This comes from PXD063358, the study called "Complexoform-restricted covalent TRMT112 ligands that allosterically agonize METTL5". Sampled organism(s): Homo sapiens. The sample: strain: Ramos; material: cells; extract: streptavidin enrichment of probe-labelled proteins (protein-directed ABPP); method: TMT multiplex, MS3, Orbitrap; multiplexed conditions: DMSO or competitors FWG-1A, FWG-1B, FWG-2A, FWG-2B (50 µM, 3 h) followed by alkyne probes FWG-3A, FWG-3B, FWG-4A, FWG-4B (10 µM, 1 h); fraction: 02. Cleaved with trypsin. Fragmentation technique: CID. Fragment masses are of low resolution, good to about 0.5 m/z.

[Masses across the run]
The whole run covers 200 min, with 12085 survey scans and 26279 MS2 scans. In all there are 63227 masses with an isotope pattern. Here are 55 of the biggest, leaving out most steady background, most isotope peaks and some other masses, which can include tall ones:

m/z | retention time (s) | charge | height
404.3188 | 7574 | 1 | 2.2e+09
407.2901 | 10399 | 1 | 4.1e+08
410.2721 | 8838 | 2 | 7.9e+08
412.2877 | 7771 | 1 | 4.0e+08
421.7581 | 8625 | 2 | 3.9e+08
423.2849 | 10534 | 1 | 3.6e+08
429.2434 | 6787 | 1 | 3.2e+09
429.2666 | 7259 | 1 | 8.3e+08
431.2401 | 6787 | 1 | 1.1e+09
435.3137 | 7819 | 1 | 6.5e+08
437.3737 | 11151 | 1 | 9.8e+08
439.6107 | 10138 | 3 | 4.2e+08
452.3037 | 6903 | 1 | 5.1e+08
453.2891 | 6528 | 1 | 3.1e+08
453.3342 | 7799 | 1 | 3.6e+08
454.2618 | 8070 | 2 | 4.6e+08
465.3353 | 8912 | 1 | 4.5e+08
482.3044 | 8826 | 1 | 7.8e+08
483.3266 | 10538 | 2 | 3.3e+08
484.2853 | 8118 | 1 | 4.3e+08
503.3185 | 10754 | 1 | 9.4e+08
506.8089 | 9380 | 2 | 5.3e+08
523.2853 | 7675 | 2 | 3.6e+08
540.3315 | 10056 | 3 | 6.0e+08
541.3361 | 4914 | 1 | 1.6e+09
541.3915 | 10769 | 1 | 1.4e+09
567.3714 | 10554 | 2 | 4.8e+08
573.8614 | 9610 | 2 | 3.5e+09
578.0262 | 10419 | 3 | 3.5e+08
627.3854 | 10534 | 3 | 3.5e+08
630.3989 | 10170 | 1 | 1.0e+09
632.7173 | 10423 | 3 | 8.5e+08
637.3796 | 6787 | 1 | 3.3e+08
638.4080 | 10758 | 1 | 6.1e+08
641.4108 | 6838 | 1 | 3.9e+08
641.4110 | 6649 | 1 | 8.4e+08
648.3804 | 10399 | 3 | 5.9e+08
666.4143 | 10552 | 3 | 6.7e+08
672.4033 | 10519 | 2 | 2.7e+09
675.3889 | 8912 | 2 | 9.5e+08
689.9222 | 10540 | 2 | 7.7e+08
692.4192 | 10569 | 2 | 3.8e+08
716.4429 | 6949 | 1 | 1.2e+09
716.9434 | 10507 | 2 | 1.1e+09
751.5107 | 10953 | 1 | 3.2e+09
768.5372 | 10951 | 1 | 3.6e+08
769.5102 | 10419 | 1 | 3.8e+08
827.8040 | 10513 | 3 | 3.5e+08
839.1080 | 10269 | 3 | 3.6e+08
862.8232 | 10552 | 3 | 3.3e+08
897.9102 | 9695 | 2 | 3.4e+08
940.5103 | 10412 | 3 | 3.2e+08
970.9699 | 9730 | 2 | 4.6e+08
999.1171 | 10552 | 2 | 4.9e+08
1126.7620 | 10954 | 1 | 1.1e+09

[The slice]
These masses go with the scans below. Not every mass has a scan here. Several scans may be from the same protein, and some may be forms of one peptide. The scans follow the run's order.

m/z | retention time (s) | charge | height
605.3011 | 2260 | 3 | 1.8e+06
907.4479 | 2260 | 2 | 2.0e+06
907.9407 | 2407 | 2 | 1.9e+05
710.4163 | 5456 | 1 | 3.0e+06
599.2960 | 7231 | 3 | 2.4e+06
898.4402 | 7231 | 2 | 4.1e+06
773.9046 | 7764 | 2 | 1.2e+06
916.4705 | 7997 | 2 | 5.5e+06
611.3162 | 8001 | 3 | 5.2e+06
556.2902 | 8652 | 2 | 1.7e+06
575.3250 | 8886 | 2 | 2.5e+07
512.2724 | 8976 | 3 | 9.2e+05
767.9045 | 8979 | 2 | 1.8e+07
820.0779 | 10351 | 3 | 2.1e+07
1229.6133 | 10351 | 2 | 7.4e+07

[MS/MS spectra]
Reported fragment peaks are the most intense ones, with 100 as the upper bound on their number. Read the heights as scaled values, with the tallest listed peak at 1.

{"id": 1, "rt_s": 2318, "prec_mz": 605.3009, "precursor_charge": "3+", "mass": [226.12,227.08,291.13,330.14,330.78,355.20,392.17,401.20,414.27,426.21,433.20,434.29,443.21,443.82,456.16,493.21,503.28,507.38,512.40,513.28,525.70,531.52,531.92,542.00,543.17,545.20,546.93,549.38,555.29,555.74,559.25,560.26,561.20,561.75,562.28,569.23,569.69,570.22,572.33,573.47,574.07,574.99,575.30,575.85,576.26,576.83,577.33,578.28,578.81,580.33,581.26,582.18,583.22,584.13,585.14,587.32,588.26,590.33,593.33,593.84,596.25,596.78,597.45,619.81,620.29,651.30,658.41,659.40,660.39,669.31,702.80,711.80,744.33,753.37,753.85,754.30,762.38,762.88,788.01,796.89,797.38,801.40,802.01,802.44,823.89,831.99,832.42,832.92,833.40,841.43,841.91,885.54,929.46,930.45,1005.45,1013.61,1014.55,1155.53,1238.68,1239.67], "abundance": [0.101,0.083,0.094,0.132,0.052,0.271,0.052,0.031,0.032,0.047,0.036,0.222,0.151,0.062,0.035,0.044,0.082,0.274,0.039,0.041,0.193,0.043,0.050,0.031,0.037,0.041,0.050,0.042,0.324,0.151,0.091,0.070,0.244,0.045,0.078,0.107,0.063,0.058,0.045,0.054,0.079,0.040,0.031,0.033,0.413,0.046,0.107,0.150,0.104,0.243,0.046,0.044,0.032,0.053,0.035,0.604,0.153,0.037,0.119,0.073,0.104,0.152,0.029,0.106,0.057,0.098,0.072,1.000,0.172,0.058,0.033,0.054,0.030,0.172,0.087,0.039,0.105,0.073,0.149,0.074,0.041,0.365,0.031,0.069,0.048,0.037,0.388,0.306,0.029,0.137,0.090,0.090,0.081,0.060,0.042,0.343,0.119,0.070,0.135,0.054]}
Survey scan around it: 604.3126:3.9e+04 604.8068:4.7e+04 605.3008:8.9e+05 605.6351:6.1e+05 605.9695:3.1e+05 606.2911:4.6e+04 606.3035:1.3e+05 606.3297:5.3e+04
Best match: [TMTpro]-EPQPEQPQPSTSAN 99%
Protein: ATP-dependent RNA helicase DDX24 (DDX24, Q9GZR7)
Ion assignments: 291.13 -> y3 | 392.17 -> y4 | 434.29 -> b1 | 503.28 -> a2 | 507.38 -> b6++ | 513.28 -> b2-H2O | 555.74 -> b7++ | 559.25 -> y6-NH3 | 576.26 -> y6 | 619.81 -> b8++ | 659.40 -> b3 | 660.39 -> b3 isotope | 753.37 -> b11-H2O++ | 762.38 -> b11++ | 801.40 -> y8 | 832.42 -> b13-H2O++ | 841.43 -> b13++ | 885.54 -> b5 | 929.46 -> y9 | 930.45 -> y9 isotope | 1013.61 -> b6 | 1014.55 -> b6 isotope | 1155.53 -> y11 | 1238.68 -> b8 | 1239.67 -> b8 isotope

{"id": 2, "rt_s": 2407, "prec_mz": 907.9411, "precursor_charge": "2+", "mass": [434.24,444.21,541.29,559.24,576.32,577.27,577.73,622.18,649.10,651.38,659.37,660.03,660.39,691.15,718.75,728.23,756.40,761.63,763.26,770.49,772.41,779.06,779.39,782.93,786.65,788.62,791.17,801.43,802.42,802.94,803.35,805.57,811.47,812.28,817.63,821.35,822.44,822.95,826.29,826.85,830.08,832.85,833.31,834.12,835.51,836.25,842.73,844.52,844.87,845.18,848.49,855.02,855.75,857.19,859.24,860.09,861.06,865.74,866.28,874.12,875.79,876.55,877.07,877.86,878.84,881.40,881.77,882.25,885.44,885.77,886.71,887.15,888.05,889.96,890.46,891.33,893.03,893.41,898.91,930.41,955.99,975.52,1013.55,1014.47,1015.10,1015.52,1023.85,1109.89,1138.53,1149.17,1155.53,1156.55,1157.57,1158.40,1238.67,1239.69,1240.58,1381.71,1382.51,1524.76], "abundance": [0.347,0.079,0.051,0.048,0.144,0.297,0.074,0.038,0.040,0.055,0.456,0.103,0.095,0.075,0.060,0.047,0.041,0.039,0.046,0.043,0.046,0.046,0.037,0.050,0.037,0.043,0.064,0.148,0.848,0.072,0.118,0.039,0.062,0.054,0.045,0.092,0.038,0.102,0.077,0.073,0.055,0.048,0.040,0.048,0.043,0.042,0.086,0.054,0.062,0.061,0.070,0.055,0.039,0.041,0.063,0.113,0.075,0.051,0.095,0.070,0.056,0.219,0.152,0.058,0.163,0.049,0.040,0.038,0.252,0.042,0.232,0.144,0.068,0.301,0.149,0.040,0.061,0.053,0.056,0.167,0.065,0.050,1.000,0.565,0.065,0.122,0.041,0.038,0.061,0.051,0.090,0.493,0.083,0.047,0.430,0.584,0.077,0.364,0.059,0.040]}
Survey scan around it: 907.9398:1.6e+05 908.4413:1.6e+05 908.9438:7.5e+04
Best match: [TMTpro]-EPQPEQPQPSTSAN[Deamidated] 45%; or [TMTpro]-EPQPEQPQ[Deamidated]PSTSAN 30%; or [TMTpro]-EPQPEQ[Deamidated]PQPSTSAN 10%
Too few site-determining ions to place the modification firmly.
Protein: ATP-dependent RNA helicase DDX24 (DDX24, Q9GZR7)
Ion assignments (best match): 434.24 -> b1 | 559.24 -> y6-H2O | 577.27 -> y6 | 659.37 -> b3 | 756.40 -> b4 | 802.42 -> y8 | 885.44 -> b5 | 930.41 -> y9 | 1013.55 -> b6 | 1014.47 -> b6 isotope | 1138.53 -> y11-H2O | 1156.55 -> y11 | 1157.57 -> y11 isotope | 1238.67 -> b8 | 1381.71 -> y13

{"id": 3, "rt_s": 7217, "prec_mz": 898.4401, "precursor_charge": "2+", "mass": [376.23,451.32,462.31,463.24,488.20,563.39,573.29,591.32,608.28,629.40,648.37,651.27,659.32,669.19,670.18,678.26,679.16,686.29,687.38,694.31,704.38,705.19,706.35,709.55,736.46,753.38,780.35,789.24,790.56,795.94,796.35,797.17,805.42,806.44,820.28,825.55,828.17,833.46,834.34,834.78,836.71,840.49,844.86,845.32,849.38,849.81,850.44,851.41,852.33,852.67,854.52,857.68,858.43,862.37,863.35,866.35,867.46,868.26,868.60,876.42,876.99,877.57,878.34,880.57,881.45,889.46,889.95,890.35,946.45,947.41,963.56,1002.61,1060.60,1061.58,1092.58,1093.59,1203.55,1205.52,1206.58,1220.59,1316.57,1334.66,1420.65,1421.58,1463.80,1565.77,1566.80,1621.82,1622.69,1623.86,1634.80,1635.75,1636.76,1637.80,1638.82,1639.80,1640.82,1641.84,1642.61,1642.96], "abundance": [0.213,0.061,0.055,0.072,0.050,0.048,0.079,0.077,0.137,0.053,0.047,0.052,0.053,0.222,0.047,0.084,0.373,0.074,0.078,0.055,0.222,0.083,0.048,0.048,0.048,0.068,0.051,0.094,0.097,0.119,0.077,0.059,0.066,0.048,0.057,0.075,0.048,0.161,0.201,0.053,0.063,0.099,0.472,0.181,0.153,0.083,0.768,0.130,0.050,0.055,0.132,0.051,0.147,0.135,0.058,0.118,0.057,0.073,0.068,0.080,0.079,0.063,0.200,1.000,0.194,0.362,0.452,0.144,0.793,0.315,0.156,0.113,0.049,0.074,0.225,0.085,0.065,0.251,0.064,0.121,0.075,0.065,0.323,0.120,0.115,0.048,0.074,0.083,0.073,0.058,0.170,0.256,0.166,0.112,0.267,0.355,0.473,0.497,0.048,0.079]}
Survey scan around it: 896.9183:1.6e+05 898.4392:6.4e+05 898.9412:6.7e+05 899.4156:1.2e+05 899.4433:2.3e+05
Best match: [TMTpro]-ASQGSDLEQNEASR 99%
Protein: Selenocysteine insertion sequence-binding protein 2 (SECISBP2, Q96T21)
Ion assignments: 376.23 -> b1 | 462.31 -> y4 | 463.24 -> b2 | 563.39 -> a3 | 573.29 -> b3-H2O | 591.32 -> b3 | 648.37 -> b4 | 686.29 -> y6-H2O | 687.38 -> y6-NH3 | 704.38 -> y6 | 705.19 -> y6 isotope | 833.46 -> b6-NH3 or y7 | 850.44 -> b6 | 851.41 -> b6 isotope | 889.46 -> prec-H2O++ | 946.45 -> y8 | 947.41 -> y8 isotope | 963.56 -> b7 | 1061.58 -> y9 | 1092.58 -> b8 | 1093.59 -> b8 isotope | 1203.55 -> b9-NH3 | 1205.52 -> y11 | 1206.58 -> y11 isotope | 1220.59 -> b9 | 1334.66 -> b10 | 1420.65 -> y13 | 1421.58 -> y13 isotope | 1463.80 -> b11 | 1621.82 -> b13 | 1622.69 -> b13 isotope

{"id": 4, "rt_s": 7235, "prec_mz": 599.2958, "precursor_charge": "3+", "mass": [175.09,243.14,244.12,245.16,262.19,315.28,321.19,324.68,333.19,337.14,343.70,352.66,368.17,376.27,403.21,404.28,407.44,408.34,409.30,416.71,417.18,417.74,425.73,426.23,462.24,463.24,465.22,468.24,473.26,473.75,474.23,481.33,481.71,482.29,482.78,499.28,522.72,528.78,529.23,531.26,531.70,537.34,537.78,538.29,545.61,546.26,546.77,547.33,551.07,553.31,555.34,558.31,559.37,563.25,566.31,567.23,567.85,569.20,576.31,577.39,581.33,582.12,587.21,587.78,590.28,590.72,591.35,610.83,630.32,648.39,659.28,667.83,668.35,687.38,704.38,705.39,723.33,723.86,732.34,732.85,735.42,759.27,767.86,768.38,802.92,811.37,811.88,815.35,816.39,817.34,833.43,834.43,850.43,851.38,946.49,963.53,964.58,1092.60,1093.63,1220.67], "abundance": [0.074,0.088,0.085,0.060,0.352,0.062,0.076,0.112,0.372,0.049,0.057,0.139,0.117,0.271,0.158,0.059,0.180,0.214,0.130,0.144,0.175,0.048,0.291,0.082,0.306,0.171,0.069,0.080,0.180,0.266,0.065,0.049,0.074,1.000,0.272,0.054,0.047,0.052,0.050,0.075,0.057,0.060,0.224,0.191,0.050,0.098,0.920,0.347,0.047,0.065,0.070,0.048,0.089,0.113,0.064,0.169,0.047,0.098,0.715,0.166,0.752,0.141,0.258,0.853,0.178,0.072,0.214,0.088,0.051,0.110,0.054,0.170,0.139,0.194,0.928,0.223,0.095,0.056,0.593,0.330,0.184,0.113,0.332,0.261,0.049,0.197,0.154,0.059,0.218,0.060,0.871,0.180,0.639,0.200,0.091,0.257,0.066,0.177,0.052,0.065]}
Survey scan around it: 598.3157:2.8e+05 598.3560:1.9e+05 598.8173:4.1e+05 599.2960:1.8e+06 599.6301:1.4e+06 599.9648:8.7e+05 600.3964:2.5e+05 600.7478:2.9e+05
Same neutral mass as scan 3, at another charge and at about the same time. The peaks in common include that scan's b4, b6, b7, b8, b9, y4, y6 and y8.
Best match: [TMTpro]-ASQGSDLEQNEASR 99%
Protein: Selenocysteine insertion sequence-binding protein 2 (SECISBP2, Q96T21)
Ion assignments: 175.09 -> y1 | 262.19 -> y2 | 315.28 -> y3-H2O | 333.19 -> y3 | 352.66 -> y6++ | 376.27 -> b1 | 408.34 -> y7-H2O++ | 417.18 -> y7++ | 462.24 -> y4 | 482.29 -> b7++ | 531.26 -> y9++ | 537.78 -> b8-H2O++ | 546.77 -> b8++ | 558.31 -> y5-H2O | 576.31 -> y5 | 577.39 -> y5 isotope | 591.35 -> b3 | 610.83 -> b9++ | 630.32 -> b4-H2O | 648.39 -> b4 | 704.38 -> y6 | 705.39 -> y6 isotope | 723.33 -> b11-H2O++ | 732.34 -> b11++ | 735.42 -> b5 | 767.86 -> b12++ | 811.37 -> b13++ | 815.35 -> y7-H2O | 816.39 -> y7-NH3 | 817.34 -> y7-NH3 isotope | 833.43 -> y7 | 834.43 -> y7 isotope | 850.43 -> b6 | 851.38 -> b6 isotope | 946.49 -> y8 | 963.53 -> b7 | 964.58 -> b7 isotope | 1092.60 -> b8 | 1093.63 -> b8 isotope | 1220.67 -> b9

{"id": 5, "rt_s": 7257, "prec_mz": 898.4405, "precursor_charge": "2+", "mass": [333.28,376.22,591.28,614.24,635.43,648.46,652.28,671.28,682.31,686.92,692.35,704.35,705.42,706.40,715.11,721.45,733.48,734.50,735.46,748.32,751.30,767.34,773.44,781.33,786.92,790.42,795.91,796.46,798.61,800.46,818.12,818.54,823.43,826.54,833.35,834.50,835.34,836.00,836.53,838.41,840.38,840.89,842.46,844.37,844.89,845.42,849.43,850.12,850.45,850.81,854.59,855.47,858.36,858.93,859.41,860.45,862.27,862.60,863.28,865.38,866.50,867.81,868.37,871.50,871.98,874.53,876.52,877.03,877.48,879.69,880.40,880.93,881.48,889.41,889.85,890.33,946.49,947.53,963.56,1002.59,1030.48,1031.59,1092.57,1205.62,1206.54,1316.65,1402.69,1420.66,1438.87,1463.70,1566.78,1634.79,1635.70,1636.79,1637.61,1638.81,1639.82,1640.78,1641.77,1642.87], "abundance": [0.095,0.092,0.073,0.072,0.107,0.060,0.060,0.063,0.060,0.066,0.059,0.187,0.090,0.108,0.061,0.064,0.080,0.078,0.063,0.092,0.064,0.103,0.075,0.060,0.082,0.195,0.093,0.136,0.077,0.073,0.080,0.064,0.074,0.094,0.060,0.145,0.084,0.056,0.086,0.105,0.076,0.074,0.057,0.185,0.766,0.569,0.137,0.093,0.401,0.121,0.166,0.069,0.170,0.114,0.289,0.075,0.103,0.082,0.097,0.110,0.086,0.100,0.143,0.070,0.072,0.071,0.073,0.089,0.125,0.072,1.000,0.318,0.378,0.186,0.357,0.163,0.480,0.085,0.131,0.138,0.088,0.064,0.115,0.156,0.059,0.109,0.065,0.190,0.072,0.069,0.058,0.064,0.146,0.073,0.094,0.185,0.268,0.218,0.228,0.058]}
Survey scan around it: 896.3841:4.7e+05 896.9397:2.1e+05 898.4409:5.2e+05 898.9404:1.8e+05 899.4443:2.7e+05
The same precursor as scan 3. The peaks in common include that scan's b6, b7, b8, b11, y6, y8, y11 and y13.
Best match: [TMTpro]-ASQGSDLEQNEASR 99%
Protein: Selenocysteine insertion sequence-binding protein 2 (SECISBP2, Q96T21)
Ion assignments: 333.28 -> y3 | 376.22 -> b1 | 591.28 -> b3 | 648.46 -> b4 | 704.35 -> y6 | 705.42 -> y6 isotope | 735.46 -> b5 | 850.45 -> b6 | 889.85 -> prec-H2O++ | 946.49 -> y8 | 947.53 -> y8 isotope | 963.56 -> b7 | 1092.57 -> b8 | 1205.62 -> y11 | 1206.54 -> y11 isotope | 1316.65 -> b10-H2O | 1402.69 -> y13-H2O | 1420.66 -> y13 | 1463.70 -> b11

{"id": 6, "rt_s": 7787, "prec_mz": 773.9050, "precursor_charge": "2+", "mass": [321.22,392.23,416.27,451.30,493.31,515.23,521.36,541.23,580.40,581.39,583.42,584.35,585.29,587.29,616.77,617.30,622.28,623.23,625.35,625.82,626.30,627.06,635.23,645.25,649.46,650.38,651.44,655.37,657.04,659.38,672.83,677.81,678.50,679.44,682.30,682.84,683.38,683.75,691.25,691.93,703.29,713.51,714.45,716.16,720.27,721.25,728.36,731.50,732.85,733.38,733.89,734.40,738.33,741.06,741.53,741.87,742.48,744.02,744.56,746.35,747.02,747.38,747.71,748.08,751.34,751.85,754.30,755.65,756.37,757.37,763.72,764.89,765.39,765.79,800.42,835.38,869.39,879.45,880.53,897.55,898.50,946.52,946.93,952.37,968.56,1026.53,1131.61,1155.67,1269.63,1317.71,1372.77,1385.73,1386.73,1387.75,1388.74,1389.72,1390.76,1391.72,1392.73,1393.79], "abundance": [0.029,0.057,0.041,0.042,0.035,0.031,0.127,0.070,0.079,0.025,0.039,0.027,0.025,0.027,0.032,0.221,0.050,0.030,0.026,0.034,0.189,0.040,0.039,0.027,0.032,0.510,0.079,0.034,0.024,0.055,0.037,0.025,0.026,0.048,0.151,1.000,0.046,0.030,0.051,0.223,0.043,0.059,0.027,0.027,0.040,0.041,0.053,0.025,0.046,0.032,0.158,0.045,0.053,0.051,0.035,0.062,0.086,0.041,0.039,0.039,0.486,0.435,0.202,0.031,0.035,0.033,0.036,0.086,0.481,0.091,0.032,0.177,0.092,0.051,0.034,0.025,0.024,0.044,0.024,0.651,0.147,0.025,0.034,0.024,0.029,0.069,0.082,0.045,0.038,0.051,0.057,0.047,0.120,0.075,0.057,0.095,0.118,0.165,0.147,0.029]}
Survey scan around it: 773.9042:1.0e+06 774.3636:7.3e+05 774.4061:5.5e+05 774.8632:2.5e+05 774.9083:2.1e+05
Best match: [TMTpro]-SEEPPGTELQR 99%
Protein: Selenocysteine insertion sequence-binding protein 2 (SECISBP2, Q96T21)
Ion assignments: 416.27 -> y3 | 493.31 -> a2 | 521.36 -> b2 | 650.38 -> b3 | 651.44 -> b3 isotope | 747.38 -> b4 | 764.89 -> prec-H2O++ | 800.42 -> y7 | 897.55 -> y8 | 898.50 -> y8 isotope | 1026.53 -> y9 | 1131.61 -> b8 | 1155.67 -> y10 | 1372.77 -> b10

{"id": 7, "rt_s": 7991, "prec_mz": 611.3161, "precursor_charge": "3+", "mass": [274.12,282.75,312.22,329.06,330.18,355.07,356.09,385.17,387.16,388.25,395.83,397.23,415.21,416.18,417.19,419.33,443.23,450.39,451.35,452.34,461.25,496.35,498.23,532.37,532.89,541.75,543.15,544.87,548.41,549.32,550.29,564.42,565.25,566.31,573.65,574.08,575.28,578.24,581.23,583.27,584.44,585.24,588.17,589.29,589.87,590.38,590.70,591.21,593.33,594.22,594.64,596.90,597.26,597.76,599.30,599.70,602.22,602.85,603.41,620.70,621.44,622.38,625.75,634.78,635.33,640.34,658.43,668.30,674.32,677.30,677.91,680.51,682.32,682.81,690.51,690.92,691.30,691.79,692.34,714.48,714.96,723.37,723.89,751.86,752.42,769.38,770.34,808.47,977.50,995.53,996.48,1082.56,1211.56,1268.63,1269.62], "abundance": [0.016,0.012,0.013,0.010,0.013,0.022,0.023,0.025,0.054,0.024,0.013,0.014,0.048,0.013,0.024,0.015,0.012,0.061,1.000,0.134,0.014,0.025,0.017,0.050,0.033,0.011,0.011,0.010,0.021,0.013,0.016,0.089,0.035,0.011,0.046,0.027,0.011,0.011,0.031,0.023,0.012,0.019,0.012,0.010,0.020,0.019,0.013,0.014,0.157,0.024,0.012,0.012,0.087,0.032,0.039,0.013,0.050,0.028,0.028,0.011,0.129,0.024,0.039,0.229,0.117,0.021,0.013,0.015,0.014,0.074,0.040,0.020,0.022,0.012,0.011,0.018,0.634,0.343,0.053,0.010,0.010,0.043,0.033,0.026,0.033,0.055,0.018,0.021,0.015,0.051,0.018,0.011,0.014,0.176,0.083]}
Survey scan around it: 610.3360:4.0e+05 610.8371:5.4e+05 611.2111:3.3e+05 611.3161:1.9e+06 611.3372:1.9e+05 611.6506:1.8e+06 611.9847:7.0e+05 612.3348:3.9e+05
Best match: [Acetyl]-ASEGPREPESEGIK[TMTpro] 99%
Protein: Selenocysteine insertion sequence-binding protein 2 (SECISBP2, Q96T21)
Ion assignments: 385.17 -> b7++ | 387.16 -> b4 | 451.35 -> y1 | 452.34 -> y1 isotope | 532.37 -> y7++ | 564.42 -> y2 | 565.25 -> y2 isotope | 597.26 -> b11-H2O++ or y8++ | 621.44 -> y3 | 625.75 -> b12-H2O++ | 634.78 -> b12++ | 640.34 -> b6 | 682.32 -> b13-H2O++ | 691.30 -> b13++ | 723.37 -> y10++ | 751.86 -> y11++ | 769.38 -> b7 | 770.34 -> b7 isotope | 995.53 -> b9 | 996.48 -> b9 isotope | 1268.63 -> b12 | 1269.62 -> b12 isotope

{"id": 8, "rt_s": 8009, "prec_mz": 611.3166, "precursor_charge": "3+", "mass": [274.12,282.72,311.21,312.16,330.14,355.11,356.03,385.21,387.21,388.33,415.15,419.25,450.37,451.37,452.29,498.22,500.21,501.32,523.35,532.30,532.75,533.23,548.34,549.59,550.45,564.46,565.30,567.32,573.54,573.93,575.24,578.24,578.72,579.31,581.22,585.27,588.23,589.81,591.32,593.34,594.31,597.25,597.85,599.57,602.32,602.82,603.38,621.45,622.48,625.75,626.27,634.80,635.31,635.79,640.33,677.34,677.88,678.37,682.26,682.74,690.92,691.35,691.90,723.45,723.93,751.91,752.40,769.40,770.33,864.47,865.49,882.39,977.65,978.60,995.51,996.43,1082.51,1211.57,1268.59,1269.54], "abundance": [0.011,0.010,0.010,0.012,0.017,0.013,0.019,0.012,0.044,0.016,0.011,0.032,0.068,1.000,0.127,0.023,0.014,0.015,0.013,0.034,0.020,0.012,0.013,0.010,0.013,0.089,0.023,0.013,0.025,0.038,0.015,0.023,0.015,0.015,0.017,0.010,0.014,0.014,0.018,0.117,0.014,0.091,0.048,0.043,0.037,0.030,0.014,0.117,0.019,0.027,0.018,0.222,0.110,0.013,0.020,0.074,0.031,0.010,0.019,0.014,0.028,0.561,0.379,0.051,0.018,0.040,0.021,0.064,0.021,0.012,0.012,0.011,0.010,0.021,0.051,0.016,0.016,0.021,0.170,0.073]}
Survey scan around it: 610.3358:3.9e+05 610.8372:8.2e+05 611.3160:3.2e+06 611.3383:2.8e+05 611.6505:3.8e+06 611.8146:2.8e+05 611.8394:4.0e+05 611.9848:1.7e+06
The same precursor as scan 7 and at about the same time. The peaks in common include scan 7's b12++, b13++, y1, y2, y3, y7++, y10++ and y11++.
Best match: [Acetyl]-ASEGPREPESEGIK[TMTpro] 99%
Protein: Selenocysteine insertion sequence-binding protein 2 (SECISBP2, Q96T21)
Ion assignments: 387.21 -> b4 | 388.33 -> b4 isotope | 419.25 -> y5++ | 451.37 -> y1 | 452.29 -> y1 isotope | 498.22 -> b9++ | 532.30 -> y7++ | 564.46 -> y2 | 565.30 -> y2 isotope | 597.25 -> b11-H2O++ or y8++ | 621.45 -> y3 | 622.48 -> y3 isotope | 634.80 -> b12++ | 640.33 -> b6 | 691.35 -> b13++ | 723.45 -> y10++ | 751.91 -> y11++ | 769.40 -> b7 | 770.33 -> b7 isotope | 995.51 -> b9 | 996.43 -> b9 isotope | 1211.57 -> b11 | 1268.59 -> b12 | 1269.54 -> b12 isotope

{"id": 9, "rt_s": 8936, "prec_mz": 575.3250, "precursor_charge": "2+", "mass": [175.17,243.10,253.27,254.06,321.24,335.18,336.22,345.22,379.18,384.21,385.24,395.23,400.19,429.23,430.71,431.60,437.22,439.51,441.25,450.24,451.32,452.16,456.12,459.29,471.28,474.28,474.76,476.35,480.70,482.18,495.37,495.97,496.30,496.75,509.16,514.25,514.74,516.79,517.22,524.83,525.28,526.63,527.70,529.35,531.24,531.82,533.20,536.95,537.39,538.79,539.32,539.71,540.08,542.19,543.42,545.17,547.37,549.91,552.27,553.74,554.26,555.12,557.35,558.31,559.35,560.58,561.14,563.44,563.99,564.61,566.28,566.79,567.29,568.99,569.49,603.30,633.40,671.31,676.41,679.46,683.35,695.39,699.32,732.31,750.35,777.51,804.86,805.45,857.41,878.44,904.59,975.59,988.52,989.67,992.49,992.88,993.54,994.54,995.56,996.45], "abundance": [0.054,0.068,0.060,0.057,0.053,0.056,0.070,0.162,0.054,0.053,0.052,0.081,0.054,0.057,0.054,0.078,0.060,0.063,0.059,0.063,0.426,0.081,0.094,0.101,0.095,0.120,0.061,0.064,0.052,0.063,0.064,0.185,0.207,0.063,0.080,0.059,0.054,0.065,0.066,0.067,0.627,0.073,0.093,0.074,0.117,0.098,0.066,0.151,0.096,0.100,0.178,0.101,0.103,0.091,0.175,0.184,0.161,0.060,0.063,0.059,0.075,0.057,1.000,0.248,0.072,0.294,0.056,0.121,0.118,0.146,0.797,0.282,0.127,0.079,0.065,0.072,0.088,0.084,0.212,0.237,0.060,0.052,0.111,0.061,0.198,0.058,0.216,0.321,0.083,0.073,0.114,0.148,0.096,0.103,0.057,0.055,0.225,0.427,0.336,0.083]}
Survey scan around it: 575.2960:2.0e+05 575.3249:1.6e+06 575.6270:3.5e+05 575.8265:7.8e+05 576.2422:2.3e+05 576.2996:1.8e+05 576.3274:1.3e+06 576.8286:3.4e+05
Best match: [TMTpro]-LEEEVAR 98%
Protein: Inositol 1,4,5-trisphosphate receptor-interacting protein (ITPRIP, Q8IWB1)
Ion assignments: 175.17 -> y1 | 345.22 -> y3 | 474.28 -> y4 | 529.35 -> b2-H2O | 547.37 -> b2 | 566.28 -> prec-H2O++ | 603.30 -> y5 | 676.41 -> b3 | 732.31 -> y6 | 805.45 -> b4 | 904.59 -> b5 | 975.59 -> b6

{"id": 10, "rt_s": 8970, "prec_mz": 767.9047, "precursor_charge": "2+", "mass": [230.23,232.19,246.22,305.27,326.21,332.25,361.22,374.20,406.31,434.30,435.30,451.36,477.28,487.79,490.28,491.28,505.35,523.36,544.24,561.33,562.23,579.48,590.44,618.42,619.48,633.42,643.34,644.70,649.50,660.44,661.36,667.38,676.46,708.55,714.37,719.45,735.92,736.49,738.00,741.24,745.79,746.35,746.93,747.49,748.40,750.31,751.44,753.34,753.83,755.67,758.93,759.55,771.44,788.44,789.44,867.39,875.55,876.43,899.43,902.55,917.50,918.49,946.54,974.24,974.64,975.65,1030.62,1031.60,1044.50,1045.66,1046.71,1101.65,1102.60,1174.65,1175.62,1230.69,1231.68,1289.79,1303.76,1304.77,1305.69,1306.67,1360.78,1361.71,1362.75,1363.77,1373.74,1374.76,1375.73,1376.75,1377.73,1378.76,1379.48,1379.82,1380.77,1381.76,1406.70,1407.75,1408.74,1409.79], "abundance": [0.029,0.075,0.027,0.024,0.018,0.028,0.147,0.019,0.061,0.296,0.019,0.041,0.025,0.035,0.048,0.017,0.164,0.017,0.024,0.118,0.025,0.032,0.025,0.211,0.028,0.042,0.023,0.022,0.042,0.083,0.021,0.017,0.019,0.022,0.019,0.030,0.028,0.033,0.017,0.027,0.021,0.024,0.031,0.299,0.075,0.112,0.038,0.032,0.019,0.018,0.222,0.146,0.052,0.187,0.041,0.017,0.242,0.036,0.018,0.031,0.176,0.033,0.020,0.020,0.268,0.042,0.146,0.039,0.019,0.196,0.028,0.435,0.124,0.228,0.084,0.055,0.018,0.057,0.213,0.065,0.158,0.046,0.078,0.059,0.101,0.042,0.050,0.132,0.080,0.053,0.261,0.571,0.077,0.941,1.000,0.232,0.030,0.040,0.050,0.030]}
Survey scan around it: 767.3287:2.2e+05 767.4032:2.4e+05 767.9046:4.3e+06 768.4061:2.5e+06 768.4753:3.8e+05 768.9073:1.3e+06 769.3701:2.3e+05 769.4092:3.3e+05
Best match: [TMTpro]-EALEQVAEEGR 99%
Protein: Inositol 1,4,5-trisphosphate receptor-interacting protein (ITPRIP, Q8IWB1)
Ion assignments: 232.19 -> y2 | 361.22 -> y3 | 406.31 -> a1 | 434.30 -> b1 | 435.30 -> b1 isotope | 477.28 -> a2 | 490.28 -> y4 | 491.28 -> y4 isotope | 505.35 -> b2 | 544.24 -> y5-NH3 | 561.33 -> y5 | 562.23 -> y5 isotope | 590.44 -> a3 | 618.42 -> b3 | 619.48 -> b3 isotope | 643.34 -> y6-NH3 | 660.44 -> y6 | 661.36 -> y6 isotope | 719.45 -> a4 | 747.49 -> b4 | 748.40 -> b4 isotope | 758.93 -> prec-H2O++ | 771.44 -> y7-NH3 | 788.44 -> y7 | 789.44 -> y7 isotope | 875.55 -> b5 | 876.43 -> b5 isotope | 917.50 -> y8 | 918.49 -> y8 isotope | 974.64 -> b6 | 975.65 -> b6 isotope | 1030.62 -> y9 | 1031.60 -> y9 isotope | 1045.66 -> b7 | 1046.71 -> b7 isotope | 1101.65 -> y10 | 1102.60 -> y10 isotope | 1174.65 -> b8 | 1175.62 -> b8 isotope | 1303.76 -> b9 | 1304.77 -> b9 isotope | 1360.78 -> b10 | 1361.71 -> b10 isotope

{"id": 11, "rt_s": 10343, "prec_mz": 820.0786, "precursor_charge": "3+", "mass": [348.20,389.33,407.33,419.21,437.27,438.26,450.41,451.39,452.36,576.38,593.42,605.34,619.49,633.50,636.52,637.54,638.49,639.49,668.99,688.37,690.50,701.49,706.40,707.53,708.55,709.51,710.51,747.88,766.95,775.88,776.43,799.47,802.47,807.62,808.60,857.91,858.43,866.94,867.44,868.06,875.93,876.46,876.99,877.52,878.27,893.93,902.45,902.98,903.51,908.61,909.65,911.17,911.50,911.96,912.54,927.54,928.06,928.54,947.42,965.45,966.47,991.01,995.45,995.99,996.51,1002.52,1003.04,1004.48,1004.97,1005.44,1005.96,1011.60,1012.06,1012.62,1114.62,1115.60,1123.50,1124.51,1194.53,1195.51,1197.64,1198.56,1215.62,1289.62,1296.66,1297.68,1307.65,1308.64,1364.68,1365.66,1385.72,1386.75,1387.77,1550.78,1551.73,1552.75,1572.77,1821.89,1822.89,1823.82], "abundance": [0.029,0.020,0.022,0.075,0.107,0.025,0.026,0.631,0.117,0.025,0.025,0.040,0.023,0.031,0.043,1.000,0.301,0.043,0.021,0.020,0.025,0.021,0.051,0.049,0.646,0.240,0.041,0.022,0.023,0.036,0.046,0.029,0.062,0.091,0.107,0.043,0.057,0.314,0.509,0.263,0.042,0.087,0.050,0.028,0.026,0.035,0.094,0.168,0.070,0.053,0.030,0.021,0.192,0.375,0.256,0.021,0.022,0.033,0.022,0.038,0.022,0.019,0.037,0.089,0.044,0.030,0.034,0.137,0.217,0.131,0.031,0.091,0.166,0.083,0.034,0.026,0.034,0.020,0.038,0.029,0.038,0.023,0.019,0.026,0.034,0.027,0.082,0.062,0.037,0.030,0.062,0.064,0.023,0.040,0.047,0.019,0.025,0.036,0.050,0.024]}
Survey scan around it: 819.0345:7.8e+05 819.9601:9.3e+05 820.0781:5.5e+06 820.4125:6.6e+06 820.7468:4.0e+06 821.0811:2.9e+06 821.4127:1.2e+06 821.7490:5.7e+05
Best match: YDSAPATDGSGTALGWTVAWK[TMTpro] 99%
Protein: Streptavidin (P22629, Streptomyces avidinii), a common contaminant
Ion assignments: 348.20 -> b3-H2O | 419.21 -> b4-H2O | 437.27 -> b4 | 438.26 -> b4 isotope | 451.39 -> y1 | 452.36 -> y1 isotope | 576.38 -> y7++ | 605.34 -> b6 | 619.49 -> y2-H2O | 637.54 -> y2 | 638.49 -> y2 isotope | 688.37 -> b7-H2O | 690.50 -> y3-H2O | 706.40 -> b7 | 708.55 -> y3 | 709.51 -> y3 isotope | 766.95 -> b16-H2O++ | 807.62 -> y4 | 866.94 -> b18-H2O++ | 876.99 -> y14++ | 902.45 -> b19-H2O++ | 908.61 -> y5 | 909.65 -> y5 isotope | 911.50 -> b19++ | 927.54 -> y15++ | 965.45 -> b10 | 966.47 -> b10 isotope | 1004.48 -> b11-H2O or b20++ | 1011.60 -> y17++ | 1123.50 -> b12 | 1124.51 -> b12 isotope | 1194.53 -> b13 | 1195.51 -> b13 isotope | 1289.62 -> b14-H2O | 1307.65 -> b14 | 1308.64 -> b14 isotope | 1364.68 -> b15 | 1365.66 -> b15 isotope | 1550.78 -> b16 | 1551.73 -> b16 isotope | 1821.89 -> b19 | 1822.89 -> b19 isotope

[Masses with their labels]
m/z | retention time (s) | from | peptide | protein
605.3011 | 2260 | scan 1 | [TMTpro]-EPQPEQPQPSTSAN | DDX24
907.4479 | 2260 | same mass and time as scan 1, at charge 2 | [TMTpro]-EPQPEQPQPSTSAN | DDX24
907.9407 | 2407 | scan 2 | [TMTpro]-EPQPEQPQPSTSAN[Deamidated] (site uncertain) | DDX24
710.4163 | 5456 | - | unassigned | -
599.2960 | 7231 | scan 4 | [TMTpro]-ASQGSDLEQNEASR | SECISBP2
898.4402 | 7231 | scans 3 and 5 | [TMTpro]-ASQGSDLEQNEASR | SECISBP2
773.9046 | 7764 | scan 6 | [TMTpro]-SEEPPGTELQR | SECISBP2
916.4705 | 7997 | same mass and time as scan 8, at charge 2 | [Acetyl]-ASEGPREPESEGIK[TMTpro] | SECISBP2
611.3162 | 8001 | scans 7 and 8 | [Acetyl]-ASEGPREPESEGIK[TMTpro] | SECISBP2
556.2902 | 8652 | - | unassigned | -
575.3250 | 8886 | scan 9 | [TMTpro]-LEEEVAR | ITPRIP
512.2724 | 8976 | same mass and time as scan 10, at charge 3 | [TMTpro]-EALEQVAEEGR | ITPRIP
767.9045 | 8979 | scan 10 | [TMTpro]-EALEQVAEEGR | ITPRIP
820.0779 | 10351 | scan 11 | YDSAPATDGSGTALGWTVAWK[TMTpro] | Streptavidin (P22629) of Streptomyces avidinii, a contaminant
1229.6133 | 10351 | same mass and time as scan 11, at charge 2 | YDSAPATDGSGTALGWTVAWK[TMTpro] | Streptavidin (P22629) of Streptomyces avidinii, a contaminant

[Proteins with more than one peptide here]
- Scans 3, 4, 5, 6, 7 and 8: 3 peptides of Selenocysteine insertion sequence-binding protein 2 (SECISBP2, Q96T21). These scans cover residues 2-15, 366-379 and 597-607 of its 854 residues.
- Scans 9 and 10: 2 peptides of Inositol 1,4,5-trisphosphate receptor-interacting protein (ITPRIP, Q8IWB1). These scans cover residues 55-61 and 67-77 of its 547 residues.